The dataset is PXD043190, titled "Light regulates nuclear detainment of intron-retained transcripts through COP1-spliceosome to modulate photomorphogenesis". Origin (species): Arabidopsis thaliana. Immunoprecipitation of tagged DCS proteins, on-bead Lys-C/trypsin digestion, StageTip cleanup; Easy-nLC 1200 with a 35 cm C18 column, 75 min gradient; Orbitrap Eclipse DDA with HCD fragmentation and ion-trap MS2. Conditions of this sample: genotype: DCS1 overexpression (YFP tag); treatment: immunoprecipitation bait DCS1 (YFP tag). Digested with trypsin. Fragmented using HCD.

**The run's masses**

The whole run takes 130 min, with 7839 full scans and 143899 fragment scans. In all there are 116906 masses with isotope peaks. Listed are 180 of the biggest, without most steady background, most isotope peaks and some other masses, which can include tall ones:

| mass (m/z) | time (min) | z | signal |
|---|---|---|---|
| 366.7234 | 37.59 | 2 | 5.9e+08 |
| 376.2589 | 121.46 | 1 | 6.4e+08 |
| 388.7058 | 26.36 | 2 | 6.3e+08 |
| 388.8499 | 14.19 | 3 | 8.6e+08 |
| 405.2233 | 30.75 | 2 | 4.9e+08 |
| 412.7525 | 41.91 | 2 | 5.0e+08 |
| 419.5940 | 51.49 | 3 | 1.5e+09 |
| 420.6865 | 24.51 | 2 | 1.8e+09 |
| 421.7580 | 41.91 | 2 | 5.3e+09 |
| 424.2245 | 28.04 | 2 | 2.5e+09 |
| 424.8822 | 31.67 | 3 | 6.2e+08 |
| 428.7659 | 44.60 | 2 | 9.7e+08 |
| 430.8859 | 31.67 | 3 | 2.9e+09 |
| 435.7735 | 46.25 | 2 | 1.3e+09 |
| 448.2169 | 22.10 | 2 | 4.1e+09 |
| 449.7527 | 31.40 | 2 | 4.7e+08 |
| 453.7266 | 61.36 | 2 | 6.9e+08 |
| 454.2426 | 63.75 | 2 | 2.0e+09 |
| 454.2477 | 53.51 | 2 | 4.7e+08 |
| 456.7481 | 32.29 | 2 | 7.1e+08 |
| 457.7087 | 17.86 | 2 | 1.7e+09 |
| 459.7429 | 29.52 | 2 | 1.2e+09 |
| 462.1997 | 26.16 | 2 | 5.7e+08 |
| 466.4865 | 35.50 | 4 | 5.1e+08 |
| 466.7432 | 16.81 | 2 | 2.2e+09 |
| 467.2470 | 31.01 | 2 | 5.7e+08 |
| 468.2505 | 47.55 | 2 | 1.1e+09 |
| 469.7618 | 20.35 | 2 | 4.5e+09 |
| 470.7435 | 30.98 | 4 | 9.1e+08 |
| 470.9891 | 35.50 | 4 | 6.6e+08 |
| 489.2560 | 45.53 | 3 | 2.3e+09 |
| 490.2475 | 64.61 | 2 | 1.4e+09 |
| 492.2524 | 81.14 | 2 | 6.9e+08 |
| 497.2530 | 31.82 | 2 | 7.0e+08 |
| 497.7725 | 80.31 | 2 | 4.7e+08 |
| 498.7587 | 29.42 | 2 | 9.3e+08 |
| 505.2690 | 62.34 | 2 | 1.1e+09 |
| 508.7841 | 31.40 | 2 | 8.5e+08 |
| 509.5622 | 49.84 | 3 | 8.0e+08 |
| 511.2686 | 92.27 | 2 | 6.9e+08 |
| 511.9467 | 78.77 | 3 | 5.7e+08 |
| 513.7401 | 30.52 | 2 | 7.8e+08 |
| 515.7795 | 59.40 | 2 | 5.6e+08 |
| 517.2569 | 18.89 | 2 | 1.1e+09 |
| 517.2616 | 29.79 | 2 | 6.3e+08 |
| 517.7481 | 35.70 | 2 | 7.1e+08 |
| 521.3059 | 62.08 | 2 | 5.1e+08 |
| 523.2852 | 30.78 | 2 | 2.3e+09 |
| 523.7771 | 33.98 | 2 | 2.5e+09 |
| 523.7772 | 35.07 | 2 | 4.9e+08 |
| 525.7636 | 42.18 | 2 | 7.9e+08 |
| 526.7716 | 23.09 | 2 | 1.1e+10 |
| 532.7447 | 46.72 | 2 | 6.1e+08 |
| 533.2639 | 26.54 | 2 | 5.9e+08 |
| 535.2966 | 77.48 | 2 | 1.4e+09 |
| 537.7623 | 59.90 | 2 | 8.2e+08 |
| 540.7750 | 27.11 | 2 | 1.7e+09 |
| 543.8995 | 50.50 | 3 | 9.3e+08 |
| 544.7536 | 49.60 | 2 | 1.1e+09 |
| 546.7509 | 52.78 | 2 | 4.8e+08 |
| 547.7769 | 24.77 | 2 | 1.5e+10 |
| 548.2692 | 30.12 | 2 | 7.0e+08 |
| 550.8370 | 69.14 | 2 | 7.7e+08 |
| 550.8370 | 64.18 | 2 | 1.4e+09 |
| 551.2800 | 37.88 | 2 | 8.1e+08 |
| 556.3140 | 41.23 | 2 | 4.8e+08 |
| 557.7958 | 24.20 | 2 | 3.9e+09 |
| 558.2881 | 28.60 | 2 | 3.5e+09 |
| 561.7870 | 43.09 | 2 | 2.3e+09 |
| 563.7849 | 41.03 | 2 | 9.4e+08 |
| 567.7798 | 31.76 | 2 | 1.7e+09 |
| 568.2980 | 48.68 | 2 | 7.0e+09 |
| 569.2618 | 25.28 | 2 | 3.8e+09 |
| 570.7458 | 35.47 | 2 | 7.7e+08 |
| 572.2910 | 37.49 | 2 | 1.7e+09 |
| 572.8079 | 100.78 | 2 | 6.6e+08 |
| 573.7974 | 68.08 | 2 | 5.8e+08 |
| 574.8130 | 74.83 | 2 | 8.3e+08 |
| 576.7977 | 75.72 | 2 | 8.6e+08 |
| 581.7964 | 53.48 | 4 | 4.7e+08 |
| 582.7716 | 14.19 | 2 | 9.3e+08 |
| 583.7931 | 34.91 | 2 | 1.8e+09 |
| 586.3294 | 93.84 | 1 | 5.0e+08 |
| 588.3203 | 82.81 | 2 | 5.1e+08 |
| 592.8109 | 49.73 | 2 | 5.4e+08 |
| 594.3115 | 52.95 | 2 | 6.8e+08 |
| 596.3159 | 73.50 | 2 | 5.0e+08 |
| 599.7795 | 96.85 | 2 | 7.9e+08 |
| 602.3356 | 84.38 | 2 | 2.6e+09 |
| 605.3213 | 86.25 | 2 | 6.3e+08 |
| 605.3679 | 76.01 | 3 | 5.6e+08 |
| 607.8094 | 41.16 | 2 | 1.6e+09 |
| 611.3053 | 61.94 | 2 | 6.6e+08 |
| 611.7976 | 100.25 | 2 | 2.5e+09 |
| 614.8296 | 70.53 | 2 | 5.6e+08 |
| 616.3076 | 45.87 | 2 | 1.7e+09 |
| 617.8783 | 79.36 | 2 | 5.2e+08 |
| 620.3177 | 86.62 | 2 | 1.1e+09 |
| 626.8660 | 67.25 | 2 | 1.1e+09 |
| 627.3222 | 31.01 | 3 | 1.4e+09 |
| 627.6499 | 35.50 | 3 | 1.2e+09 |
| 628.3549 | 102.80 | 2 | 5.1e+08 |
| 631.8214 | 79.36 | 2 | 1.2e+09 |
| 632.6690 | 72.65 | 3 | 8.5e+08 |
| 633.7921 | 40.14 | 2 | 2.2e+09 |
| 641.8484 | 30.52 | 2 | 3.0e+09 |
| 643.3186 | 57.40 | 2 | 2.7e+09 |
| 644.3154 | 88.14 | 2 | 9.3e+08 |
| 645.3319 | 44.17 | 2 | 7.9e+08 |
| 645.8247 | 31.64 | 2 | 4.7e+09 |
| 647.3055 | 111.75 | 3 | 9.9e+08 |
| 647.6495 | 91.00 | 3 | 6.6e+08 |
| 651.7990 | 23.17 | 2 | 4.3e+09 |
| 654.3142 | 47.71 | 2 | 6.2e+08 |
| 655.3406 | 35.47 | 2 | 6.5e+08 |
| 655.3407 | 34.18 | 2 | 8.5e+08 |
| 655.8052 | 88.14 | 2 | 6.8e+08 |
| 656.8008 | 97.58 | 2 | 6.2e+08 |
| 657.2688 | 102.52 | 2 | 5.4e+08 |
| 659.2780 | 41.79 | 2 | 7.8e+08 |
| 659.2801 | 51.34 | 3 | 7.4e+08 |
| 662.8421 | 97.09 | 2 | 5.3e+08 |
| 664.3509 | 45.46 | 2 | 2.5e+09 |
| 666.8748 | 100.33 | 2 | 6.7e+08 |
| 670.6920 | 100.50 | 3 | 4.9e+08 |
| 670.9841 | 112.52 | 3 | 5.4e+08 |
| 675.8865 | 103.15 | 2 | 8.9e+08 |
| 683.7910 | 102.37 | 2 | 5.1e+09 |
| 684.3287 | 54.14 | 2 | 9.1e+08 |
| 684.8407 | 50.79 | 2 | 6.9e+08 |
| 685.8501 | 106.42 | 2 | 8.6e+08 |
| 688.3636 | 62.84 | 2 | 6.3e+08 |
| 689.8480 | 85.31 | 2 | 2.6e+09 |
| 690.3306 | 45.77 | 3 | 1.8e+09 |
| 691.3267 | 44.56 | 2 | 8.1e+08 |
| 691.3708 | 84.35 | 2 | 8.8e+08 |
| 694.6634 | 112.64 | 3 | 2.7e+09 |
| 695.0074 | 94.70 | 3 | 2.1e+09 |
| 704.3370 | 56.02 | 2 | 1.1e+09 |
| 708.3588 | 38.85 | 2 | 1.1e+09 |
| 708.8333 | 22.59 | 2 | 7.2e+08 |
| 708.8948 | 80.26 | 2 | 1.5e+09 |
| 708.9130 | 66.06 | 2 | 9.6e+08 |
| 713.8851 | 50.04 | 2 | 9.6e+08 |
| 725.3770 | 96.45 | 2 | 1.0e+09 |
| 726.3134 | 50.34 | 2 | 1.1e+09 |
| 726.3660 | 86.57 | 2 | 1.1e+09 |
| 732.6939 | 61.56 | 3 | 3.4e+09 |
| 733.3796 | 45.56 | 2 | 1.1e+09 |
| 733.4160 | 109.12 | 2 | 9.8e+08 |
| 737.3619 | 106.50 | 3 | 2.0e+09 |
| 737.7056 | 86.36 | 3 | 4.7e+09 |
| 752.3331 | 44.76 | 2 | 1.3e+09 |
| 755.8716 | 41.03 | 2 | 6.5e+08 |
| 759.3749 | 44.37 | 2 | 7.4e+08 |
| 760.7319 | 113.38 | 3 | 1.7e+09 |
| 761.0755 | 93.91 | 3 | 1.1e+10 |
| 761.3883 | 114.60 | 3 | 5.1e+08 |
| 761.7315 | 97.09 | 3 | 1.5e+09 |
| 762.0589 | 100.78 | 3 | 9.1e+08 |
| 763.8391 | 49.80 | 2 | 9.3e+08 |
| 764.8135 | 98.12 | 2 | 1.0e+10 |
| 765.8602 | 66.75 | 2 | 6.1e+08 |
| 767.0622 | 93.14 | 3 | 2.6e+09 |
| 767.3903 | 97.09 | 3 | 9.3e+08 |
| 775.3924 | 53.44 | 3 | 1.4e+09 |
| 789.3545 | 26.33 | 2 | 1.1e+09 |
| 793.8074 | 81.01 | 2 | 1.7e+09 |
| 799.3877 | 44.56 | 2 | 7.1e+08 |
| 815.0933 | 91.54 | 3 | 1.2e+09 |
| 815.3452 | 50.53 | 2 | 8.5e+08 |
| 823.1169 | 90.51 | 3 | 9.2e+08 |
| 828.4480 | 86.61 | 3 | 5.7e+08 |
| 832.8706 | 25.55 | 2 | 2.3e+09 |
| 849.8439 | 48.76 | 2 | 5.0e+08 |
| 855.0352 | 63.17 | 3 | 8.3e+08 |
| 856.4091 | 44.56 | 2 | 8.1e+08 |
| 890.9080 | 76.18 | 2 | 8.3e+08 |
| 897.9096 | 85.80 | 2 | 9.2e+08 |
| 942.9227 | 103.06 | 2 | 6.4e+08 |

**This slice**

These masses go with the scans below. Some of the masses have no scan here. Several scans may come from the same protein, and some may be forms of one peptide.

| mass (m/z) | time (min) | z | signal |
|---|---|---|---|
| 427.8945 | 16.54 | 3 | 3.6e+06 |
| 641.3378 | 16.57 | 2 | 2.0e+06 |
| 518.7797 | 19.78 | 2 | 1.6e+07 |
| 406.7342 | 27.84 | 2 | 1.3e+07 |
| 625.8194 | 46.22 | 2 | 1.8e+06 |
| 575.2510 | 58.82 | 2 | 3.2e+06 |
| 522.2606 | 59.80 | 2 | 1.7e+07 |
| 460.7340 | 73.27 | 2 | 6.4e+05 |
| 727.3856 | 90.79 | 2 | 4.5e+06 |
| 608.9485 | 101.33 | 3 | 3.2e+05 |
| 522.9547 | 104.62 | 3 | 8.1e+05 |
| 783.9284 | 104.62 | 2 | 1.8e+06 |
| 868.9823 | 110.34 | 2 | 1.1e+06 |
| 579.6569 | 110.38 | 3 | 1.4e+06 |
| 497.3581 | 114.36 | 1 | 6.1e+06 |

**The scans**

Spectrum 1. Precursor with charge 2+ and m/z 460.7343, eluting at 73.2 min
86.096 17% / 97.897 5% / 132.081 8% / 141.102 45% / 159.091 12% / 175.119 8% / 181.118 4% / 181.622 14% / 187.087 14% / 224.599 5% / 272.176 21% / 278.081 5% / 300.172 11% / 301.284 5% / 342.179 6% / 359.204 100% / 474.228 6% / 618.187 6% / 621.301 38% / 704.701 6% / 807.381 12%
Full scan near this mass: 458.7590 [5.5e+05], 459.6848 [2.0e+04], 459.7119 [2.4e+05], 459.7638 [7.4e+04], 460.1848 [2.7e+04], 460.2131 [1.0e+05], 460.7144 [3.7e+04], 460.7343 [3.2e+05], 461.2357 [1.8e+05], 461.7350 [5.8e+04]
Call: LWFDPSR
Probability: 99%
Protein: Probable xyloglucan endotransglucosylase/hydrolase protein 7 (XTH7, Q8LER3)
Marked peaks:
  175.119 y1
  359.204 y3
  474.228 y4
  621.301 y5
  807.381 y6
  300.172 b2
  342.179 y3-NH3
  272.176 a2
  86.096 imm L/I
  159.091 imm W

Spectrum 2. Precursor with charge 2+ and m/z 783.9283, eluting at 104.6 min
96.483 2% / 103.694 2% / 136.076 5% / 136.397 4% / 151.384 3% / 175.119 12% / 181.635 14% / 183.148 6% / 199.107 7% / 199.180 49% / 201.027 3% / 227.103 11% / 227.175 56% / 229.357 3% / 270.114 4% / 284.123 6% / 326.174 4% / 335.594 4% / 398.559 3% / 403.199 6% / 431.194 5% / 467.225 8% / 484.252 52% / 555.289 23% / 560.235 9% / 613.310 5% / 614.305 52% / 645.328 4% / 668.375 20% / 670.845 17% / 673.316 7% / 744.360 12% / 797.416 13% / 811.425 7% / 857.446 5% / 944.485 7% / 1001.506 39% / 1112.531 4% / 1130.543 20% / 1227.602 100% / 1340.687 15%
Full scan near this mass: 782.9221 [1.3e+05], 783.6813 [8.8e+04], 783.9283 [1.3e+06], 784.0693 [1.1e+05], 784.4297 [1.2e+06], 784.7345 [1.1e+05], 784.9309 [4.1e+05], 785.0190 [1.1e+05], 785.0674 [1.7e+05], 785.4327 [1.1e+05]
Call: LILPEGFELAPPDR
Probability: 99%
Protein: Cytochrome f (petA, P56771)
Marked peaks:
  175.119 y1
  484.252 y4
  555.289 y5
  668.375 y6
  797.416 y7
  944.485 y8
  1001.506 y9
  1130.543 y10
  1227.602 y11
  614.305 y11^2+
  1340.687 y12
  670.845 y12^2+
  227.175 b2
  467.225 y4-NH3
  1112.531 y10-H2O
  199.180 a2
  199.107 PE-CO internal
  227.103 PE internal
  284.123 PEG internal
  431.194 PEGF internal
  560.235 PEGFE internal
  673.316 PEGFEL internal

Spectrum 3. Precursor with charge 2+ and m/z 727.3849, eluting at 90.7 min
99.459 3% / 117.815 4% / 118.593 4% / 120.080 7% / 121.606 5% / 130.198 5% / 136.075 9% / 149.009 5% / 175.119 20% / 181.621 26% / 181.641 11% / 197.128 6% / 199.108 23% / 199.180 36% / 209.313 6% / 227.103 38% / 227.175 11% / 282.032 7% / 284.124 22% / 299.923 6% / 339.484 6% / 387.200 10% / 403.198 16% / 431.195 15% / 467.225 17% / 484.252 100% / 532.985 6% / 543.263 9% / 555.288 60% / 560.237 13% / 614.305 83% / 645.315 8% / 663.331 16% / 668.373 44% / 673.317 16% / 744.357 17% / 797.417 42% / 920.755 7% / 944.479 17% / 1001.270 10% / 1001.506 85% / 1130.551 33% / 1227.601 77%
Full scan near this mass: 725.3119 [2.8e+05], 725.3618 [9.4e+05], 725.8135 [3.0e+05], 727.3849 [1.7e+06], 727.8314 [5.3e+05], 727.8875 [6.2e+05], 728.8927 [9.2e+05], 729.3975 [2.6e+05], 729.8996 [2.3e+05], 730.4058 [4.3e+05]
Against scan 2, the neutral mass is about 113.09 Da lighter. Recurring here: scan 2's y5, y6, y7, y8, y9, y10, y11 and y11^2+.
Call: ILPEGFELAPPDR
Probability: 99%
Protein: Cytochrome f (petA, P56771)
Marked peaks:
  175.119 y1
  387.200 y3
  484.252 y4
  555.288 y5
  668.373 y6
  797.417 y7
  944.479 y8
  1001.506 y9
  1130.551 y10
  1227.601 y11
  614.305 y11^2+
  227.175 b2
  467.225 y4-NH3
  199.180 a2
  199.108 PE-CO internal
  227.103 PE internal
  284.124 PEG internal
  431.195 PEGF internal
  560.237 PEGFE internal
  673.317 PEGFEL internal
  120.080 imm F

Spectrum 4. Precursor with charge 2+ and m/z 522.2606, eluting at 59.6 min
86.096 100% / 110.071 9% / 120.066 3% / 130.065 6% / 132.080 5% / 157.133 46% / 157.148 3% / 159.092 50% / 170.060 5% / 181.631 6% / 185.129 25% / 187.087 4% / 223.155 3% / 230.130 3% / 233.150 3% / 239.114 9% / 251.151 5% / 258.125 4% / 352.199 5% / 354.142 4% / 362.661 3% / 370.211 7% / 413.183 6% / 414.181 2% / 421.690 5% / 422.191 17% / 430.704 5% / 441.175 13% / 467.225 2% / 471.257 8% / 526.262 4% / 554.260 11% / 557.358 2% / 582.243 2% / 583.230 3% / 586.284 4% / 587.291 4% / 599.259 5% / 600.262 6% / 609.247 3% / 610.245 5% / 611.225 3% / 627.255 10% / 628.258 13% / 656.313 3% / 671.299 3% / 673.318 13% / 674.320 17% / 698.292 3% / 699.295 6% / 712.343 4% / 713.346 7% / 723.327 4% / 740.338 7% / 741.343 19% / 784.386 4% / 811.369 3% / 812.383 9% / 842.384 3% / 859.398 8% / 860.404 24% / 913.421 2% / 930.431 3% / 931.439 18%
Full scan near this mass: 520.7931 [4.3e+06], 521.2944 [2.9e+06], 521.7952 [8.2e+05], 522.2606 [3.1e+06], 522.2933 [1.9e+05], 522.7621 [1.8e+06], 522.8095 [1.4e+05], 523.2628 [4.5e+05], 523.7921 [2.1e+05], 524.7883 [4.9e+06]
Call: IAWSDTHIT
Probability: 99%
Protein: Probable xyloglucan endotransglucosylase/hydrolase protein 7 (XTH7, Q8LER3)
Marked peaks:
  120.066 y1
  233.150 y2
  370.211 y3
  471.257 y4
  586.284 y5
  673.318 y6
  859.398 y7
  930.431 y8
  185.129 b2
  674.320 b6
  811.369 b7
  352.199 y3-H2O
  157.133 a2
  223.155 HI-CO internal
  230.130 AW-CO internal
  239.114 TH internal
  251.151 HI internal
  258.125 AW internal
  354.142 DTH internal
  441.175 SDTH internal
  467.225 DTHI internal
  86.096 imm L/I
  110.071 imm H
  159.092 imm W

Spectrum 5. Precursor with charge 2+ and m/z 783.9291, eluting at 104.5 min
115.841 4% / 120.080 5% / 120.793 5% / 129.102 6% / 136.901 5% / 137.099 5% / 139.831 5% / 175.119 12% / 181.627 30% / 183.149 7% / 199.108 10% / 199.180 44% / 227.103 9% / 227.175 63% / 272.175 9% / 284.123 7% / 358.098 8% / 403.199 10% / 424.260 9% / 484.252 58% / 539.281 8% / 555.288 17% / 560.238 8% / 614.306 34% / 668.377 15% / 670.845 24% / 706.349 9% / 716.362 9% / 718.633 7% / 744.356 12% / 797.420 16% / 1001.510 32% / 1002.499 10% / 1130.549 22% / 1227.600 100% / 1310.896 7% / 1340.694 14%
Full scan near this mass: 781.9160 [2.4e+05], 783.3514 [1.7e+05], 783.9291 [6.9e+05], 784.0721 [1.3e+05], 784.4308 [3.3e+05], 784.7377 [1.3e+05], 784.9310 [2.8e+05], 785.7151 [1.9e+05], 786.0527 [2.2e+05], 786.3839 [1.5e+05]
The same precursor as scan 2 and at about the same time. Shared peaks include scan 2's y6, y7, y9, y10, y11, y11^2+, y12 and y12^2+.
Call: LILPEGFELAPPDR
Probability: 99%
Protein: Cytochrome f (petA, P56771)
Marked peaks:
  175.119 y1
  484.252 y4
  555.288 y5
  668.377 y6
  797.420 y7
  1001.510 y9
  1130.549 y10
  1227.600 y11
  614.306 y11^2+
  1340.694 y12
  670.845 y12^2+
  227.175 b2
  199.180 a2
  199.108 PE-CO internal
  227.103 PE internal
  284.123 PEG internal
  560.238 PEGFE internal
  120.080 imm F

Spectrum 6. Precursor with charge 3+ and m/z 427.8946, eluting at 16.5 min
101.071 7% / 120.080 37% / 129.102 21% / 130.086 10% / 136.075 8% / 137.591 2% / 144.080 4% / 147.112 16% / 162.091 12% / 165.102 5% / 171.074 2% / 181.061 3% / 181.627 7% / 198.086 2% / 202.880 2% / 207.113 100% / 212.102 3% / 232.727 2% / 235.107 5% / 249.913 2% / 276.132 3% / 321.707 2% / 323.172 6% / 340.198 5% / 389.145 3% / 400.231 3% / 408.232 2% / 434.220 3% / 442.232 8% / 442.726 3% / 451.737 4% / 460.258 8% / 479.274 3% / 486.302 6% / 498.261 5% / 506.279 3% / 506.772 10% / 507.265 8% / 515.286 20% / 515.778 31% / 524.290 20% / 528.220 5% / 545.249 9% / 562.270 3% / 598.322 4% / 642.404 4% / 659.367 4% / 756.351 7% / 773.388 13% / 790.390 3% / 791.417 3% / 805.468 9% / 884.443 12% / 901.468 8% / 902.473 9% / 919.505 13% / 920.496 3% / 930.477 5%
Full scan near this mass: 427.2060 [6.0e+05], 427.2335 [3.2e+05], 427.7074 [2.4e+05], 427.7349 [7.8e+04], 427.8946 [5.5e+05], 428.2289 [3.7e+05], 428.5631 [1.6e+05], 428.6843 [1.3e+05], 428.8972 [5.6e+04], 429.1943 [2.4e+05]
Call: SFQNYRPNKK
Probability: 99%
Protein: Cytochrome f (petA, P56771)
Marked peaks:
  147.112 y1
  486.302 y4
  642.404 y5
  321.707 y5^2+
  805.468 y6
  919.505 y7
  460.258 y7^2+
  524.290 y8^2+
  235.107 b2
  129.102 y1-H2O
  130.086 y1-NH3
  515.778 y8-NH3^2+
  207.113 a2
  212.102 PN internal
  276.132 FQ internal
  340.198 PNK internal
  562.270 QNYR internal
  101.071 imm Q
  120.080 imm F
  136.075 imm Y

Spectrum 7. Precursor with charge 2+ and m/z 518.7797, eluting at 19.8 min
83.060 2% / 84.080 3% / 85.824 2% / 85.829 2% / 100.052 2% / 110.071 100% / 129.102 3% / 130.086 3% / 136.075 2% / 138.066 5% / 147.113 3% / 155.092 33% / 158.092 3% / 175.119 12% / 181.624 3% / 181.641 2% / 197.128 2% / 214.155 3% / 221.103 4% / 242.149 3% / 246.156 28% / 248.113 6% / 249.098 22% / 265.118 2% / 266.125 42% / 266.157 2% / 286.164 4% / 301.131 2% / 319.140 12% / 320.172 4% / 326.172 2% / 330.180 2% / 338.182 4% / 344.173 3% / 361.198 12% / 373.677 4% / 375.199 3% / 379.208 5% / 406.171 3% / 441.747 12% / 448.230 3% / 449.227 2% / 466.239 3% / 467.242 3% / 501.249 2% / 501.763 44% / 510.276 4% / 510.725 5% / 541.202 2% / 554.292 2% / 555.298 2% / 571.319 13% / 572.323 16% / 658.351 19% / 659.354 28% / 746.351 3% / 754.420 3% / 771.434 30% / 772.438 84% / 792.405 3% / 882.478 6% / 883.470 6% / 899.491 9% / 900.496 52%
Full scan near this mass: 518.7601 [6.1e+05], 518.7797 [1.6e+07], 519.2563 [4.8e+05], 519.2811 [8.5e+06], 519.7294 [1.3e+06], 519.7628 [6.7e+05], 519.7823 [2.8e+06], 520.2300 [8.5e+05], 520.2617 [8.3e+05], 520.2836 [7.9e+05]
Call: HQLSPVEAR
Probability: 99%
Protein: Probable xyloglucan endotransglucosylase/hydrolase protein 7 (XTH7, Q8LER3)
Marked peaks:
  175.119 y1
  246.156 y2
  375.199 y3
  571.319 y5
  286.164 y5^2+
  658.351 y6
  771.434 y7
  899.491 y8
  266.125 b2
  379.208 b3
  466.239 b4
  158.092 y1-NH3
  554.292 y5-NH3
  248.113 b2-H2O
  249.098 b2-NH3
  361.198 b3-H2O
  448.230 b4-H2O
  197.128 PV internal
  214.155 QL-CO internal
  242.149 QL internal
  326.172 PVE internal
  110.071 imm H

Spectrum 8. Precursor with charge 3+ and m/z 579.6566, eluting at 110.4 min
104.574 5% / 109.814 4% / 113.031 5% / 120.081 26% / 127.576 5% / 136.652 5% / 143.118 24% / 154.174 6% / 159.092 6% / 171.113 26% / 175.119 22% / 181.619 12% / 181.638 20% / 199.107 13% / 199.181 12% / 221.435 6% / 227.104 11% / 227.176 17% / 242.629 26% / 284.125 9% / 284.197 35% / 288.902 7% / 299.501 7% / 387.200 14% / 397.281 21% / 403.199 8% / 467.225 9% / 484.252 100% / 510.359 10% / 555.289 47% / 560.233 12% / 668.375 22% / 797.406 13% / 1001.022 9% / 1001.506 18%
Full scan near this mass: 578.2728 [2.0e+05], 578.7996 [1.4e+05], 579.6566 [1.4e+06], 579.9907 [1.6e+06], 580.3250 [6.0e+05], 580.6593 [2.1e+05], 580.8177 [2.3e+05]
Compared with scan 5, the neutral mass is about 170.10 Da heavier. The peaks in common include scan 5's y1, y4, y5, y6 and y9. Shifted by that mass: scan 5's b2 to 397.281 (b4 here).
Call: AVLILPEGFELAPPDR
Probability: 99%
Protein: Cytochrome f (petA, P56771)
Marked peaks:
  175.119 y1
  387.200 y3
  484.252 y4
  242.629 y4^2+
  555.289 y5
  668.375 y6
  1001.506 y9
  171.113 b2
  284.197 b3
  397.281 b4
  467.225 y4-NH3
  143.118 a2
  199.107 PE-CO internal
  199.181 LI-CO internal
  227.104 PE internal
  227.176 LI internal
  284.125 PEG internal
  560.233 PEGFE internal
  120.081 imm F

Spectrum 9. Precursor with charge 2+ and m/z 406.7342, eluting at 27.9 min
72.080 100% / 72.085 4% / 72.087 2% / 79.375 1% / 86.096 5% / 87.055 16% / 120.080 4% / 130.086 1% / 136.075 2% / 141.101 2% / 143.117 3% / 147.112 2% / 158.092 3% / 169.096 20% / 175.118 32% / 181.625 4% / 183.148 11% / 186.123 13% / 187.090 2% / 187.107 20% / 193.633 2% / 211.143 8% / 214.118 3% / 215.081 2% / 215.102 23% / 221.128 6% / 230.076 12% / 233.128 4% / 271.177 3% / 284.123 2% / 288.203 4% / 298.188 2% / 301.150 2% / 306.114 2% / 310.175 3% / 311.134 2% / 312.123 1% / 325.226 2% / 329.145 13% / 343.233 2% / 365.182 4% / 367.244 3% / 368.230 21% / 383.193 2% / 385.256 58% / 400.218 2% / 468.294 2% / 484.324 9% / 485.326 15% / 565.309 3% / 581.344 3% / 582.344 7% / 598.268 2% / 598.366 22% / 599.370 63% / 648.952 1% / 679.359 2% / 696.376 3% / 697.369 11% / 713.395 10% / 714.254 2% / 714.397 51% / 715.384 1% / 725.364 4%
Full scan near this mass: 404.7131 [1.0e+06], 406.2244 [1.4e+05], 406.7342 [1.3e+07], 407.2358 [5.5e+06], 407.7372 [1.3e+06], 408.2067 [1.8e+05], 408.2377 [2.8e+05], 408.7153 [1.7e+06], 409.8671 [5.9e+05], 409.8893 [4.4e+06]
Call: VDNVPIR
Probability: 99%
Protein: Probable xyloglucan endotransglucosylase/hydrolase protein 7 (XTH7, Q8LER3) (or a close relative)
Marked peaks:
  175.118 y1
  288.203 y2
  385.256 y3
  484.324 y4
  598.366 y5
  713.395 y6
  215.102 b2
  329.145 b3
  158.092 y1-NH3
  271.177 y2-NH3
  367.244 y3-H2O
  368.230 y3-NH3
  581.344 y5-NH3
  311.134 b3-H2O
  187.107 a2
  301.150 a3
  183.148 PI-CO internal
  186.123 NV-CO internal
  211.143 PI internal
  214.118 NV internal
  230.076 DN internal
  72.080 imm V
  86.096 imm L/I
  87.055 imm N

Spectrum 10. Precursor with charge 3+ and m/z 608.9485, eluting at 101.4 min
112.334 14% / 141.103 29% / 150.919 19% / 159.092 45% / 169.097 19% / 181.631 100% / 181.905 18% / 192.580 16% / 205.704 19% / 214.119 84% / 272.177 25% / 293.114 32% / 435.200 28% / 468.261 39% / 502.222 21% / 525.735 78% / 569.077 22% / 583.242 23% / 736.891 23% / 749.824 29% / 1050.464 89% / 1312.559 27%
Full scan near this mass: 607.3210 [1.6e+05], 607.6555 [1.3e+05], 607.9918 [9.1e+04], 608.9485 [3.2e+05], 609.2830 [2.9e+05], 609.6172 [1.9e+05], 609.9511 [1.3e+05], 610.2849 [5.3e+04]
Call: VNLWFDPSRDFHEY
Probability: 90%
Protein: Probable xyloglucan endotransglucosylase/hydrolase protein 7 (XTH7, Q8LER3)
Marked peaks:
  1050.464 y8
  525.735 y8^2+
  1312.559 y10
  749.824 y11^2+
  214.119 b2
  293.114 y2-H2O
  159.092 imm W

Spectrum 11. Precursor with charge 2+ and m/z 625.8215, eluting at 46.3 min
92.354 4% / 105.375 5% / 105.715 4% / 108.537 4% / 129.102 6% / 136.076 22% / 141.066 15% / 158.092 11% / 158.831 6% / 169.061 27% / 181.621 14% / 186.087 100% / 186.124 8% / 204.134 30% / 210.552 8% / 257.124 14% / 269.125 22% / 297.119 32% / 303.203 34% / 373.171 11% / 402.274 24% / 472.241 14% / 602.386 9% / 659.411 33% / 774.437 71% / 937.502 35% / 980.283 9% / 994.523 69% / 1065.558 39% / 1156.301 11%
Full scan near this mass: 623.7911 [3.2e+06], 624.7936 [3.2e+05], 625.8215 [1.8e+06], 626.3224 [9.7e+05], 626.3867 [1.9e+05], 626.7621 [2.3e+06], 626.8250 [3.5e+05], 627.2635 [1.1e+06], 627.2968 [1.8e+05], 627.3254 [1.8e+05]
Call: ANAGYDGSLVVGK
Probability: 99%
Protein: Chaperonin CPN60-like 2, mitochondrial (At3g13860, Q93ZM7)
Marked peaks:
  204.134 y2
  303.203 y3
  402.274 y4
  602.386 y6
  659.411 y7
  774.437 y8
  937.502 y9
  994.523 y10
  1065.558 y11
  186.087 b2
  257.124 b3
  129.102 y1-H2O
  186.124 y2-H2O
  169.061 b2-NH3
  297.119 b4-NH3
  158.092 a2
  373.171 DGSL internal
  136.076 imm Y

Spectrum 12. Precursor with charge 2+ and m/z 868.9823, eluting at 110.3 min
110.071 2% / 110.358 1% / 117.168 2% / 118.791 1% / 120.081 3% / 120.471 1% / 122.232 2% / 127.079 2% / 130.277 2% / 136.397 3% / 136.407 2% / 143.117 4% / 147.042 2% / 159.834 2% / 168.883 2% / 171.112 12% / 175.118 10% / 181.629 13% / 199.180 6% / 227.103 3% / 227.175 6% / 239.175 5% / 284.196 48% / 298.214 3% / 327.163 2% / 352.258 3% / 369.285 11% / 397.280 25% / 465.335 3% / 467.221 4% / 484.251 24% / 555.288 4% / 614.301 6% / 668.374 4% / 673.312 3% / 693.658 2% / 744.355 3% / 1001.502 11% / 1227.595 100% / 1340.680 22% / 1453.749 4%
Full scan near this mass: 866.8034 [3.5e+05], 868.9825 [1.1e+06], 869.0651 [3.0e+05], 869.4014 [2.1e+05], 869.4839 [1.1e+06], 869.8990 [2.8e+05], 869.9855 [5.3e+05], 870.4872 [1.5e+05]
The same neutral mass as scan 8, at another charge and at about the same time. Shared peaks include scan 8's b2, b3, b4, y1, y4, y5, y6 and y9.
Call: AVLILPEGFELAPPDR
Probability: 99%
Protein: Cytochrome f (petA, P56771)
Marked peaks:
  175.118 y1
  484.251 y4
  555.288 y5
  668.374 y6
  1001.502 y9
  1227.595 y11
  614.301 y11^2+
  1340.680 y12
  1453.749 y13
  171.112 b2
  284.196 b3
  397.280 b4
  467.221 y4-NH3
  143.117 a2
  369.285 a4
  199.180 LI-CO internal
  227.103 PE internal
  227.175 LI internal
  673.312 PEGFEL internal
  120.081 imm F

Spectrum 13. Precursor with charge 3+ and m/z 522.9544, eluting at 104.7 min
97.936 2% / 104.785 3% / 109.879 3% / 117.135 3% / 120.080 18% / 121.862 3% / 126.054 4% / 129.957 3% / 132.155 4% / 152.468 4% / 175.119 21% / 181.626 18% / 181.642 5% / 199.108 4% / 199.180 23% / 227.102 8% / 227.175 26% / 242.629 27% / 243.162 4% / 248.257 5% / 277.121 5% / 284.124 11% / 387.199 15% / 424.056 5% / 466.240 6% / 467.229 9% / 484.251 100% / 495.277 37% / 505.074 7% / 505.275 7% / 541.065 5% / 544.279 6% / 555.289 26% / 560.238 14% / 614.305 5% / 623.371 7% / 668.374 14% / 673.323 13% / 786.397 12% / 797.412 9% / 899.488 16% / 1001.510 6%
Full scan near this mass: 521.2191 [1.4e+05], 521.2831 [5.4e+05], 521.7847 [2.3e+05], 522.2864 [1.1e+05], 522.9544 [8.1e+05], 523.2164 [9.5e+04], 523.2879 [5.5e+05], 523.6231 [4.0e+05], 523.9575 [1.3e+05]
The same neutral mass as scan 2, at another charge and at about the same time. Recurring here: scan 2's b2, y1, y4, y5, y6, y7, y9 and y11^2+.
Call: LILPEGFELAPPDR
Probability: 99%
Protein: Cytochrome f (petA, P56771)
Marked peaks:
  175.119 y1
  387.199 y3
  484.251 y4
  242.629 y4^2+
  555.289 y5
  668.374 y6
  797.412 y7
  1001.510 y9
  614.305 y11^2+
  227.175 b2
  623.371 b6
  899.488 b8
  466.240 y4-H2O
  467.229 y4-NH3
  199.180 a2
  199.108 PE-CO internal
  227.102 PE internal
  284.124 PEG internal
  560.238 PEGFE internal
  673.323 PEGFEL internal
  120.080 imm F

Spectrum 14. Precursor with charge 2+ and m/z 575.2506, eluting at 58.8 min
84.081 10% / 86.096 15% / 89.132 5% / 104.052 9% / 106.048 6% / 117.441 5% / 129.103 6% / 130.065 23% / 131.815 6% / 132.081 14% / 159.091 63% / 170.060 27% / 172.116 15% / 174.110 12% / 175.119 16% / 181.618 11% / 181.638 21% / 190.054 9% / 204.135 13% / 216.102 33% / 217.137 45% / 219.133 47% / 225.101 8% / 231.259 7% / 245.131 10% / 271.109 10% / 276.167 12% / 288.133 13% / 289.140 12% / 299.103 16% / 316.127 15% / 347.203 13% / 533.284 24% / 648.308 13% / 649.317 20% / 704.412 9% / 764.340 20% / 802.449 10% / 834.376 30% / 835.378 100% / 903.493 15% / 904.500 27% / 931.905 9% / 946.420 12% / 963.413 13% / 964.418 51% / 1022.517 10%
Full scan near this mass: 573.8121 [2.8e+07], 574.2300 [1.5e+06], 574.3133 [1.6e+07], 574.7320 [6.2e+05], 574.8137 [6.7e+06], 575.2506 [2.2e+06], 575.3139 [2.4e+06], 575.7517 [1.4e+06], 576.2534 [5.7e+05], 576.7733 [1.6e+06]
Call: WEADDWATR
Probability: 99%
Protein: Probable xyloglucan endotransglucosylase/hydrolase protein 7 (XTH7, Q8LER3) (or a close relative)
Marked peaks:
  175.119 y1
  276.167 y2
  347.203 y3
  533.284 y4
  648.308 y5
  834.376 y7
  963.413 y8
  316.127 b2
  288.133 a2
  159.091 imm W

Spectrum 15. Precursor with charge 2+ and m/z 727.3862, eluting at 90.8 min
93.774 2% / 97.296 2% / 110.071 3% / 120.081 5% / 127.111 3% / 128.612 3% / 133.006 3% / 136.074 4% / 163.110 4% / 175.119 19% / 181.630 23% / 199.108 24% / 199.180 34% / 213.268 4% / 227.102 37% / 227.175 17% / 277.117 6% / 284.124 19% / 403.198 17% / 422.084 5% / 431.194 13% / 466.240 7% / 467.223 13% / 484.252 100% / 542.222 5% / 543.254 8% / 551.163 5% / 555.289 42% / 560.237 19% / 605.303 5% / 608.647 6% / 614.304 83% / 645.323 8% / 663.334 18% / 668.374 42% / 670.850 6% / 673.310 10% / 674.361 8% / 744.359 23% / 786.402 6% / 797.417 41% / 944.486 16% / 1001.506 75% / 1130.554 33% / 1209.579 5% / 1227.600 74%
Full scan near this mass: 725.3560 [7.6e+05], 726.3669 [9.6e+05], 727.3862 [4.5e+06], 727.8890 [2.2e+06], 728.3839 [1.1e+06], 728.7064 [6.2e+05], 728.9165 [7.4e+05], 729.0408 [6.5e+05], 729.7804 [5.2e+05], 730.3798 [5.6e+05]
Same precursor as scan 3 and at about the same time. Shared peaks include that scan's y5, y6, y7, y8, y9, y10, y11 and y11^2+.
Call: ILPEGFELAPPDR
Probability: 99%
Protein: Cytochrome f (petA, P56771)
Marked peaks:
  175.119 y1
  484.252 y4
  555.289 y5
  668.374 y6
  797.417 y7
  944.486 y8
  1001.506 y9
  1130.554 y10
  1227.600 y11
  614.304 y11^2+
  670.850 y12^2+
  227.175 b2
  786.402 b7
  466.240 y4-H2O
  467.223 y4-NH3
  605.303 y11-H2O^2+
  199.180 a2
  199.108 PE-CO internal
  227.102 PE internal
  277.117 FE internal
  284.124 PEG internal
  431.194 PEGF internal
  560.237 PEGFE internal
  120.081 imm F

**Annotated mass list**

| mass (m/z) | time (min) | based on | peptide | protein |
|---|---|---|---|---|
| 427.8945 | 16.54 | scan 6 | SFQNYRPNKK | petA |
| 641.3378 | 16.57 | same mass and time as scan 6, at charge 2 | SFQNYRPNKK | petA |
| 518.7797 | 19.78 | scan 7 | HQLSPVEAR | XTH7 |
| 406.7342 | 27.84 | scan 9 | VDNVPIR | XTH7 (or a close relative) |
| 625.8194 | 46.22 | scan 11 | ANAGYDGSLVVGK | At3g13860 |
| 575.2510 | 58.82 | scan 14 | WEADDWATR | XTH7 (or a close relative) |
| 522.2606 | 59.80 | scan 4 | IAWSDTHIT | XTH7 |
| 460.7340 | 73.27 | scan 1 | LWFDPSR | XTH7 |
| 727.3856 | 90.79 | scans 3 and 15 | ILPEGFELAPPDR | petA |
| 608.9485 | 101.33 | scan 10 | VNLWFDPSRDFHEY | XTH7 |
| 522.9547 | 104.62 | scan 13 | LILPEGFELAPPDR | petA |
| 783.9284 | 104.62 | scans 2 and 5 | LILPEGFELAPPDR | petA |
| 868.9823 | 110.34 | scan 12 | AVLILPEGFELAPPDR | petA |
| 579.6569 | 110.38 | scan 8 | AVLILPEGFELAPPDR | petA |
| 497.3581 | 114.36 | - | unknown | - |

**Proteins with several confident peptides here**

- Scans 1, 4, 7, 9, 10 and 14: 6 peptides of Probable xyloglucan endotransglucosylase/hydrolase protein 7 (XTH7, Q8LER3). These scans cover residues 40-48, 141-154, 167-173, 198-206 and 253-261 of its 293 residues. 2 of the peptides could also come from a close relative.
- Scans 2, 3, 5, 6, 8, 12, 13 and 15: 4 peptides of Cytochrome f (petA, P56771). These scans cover residues 108-123 and 136-145 of its 320 residues.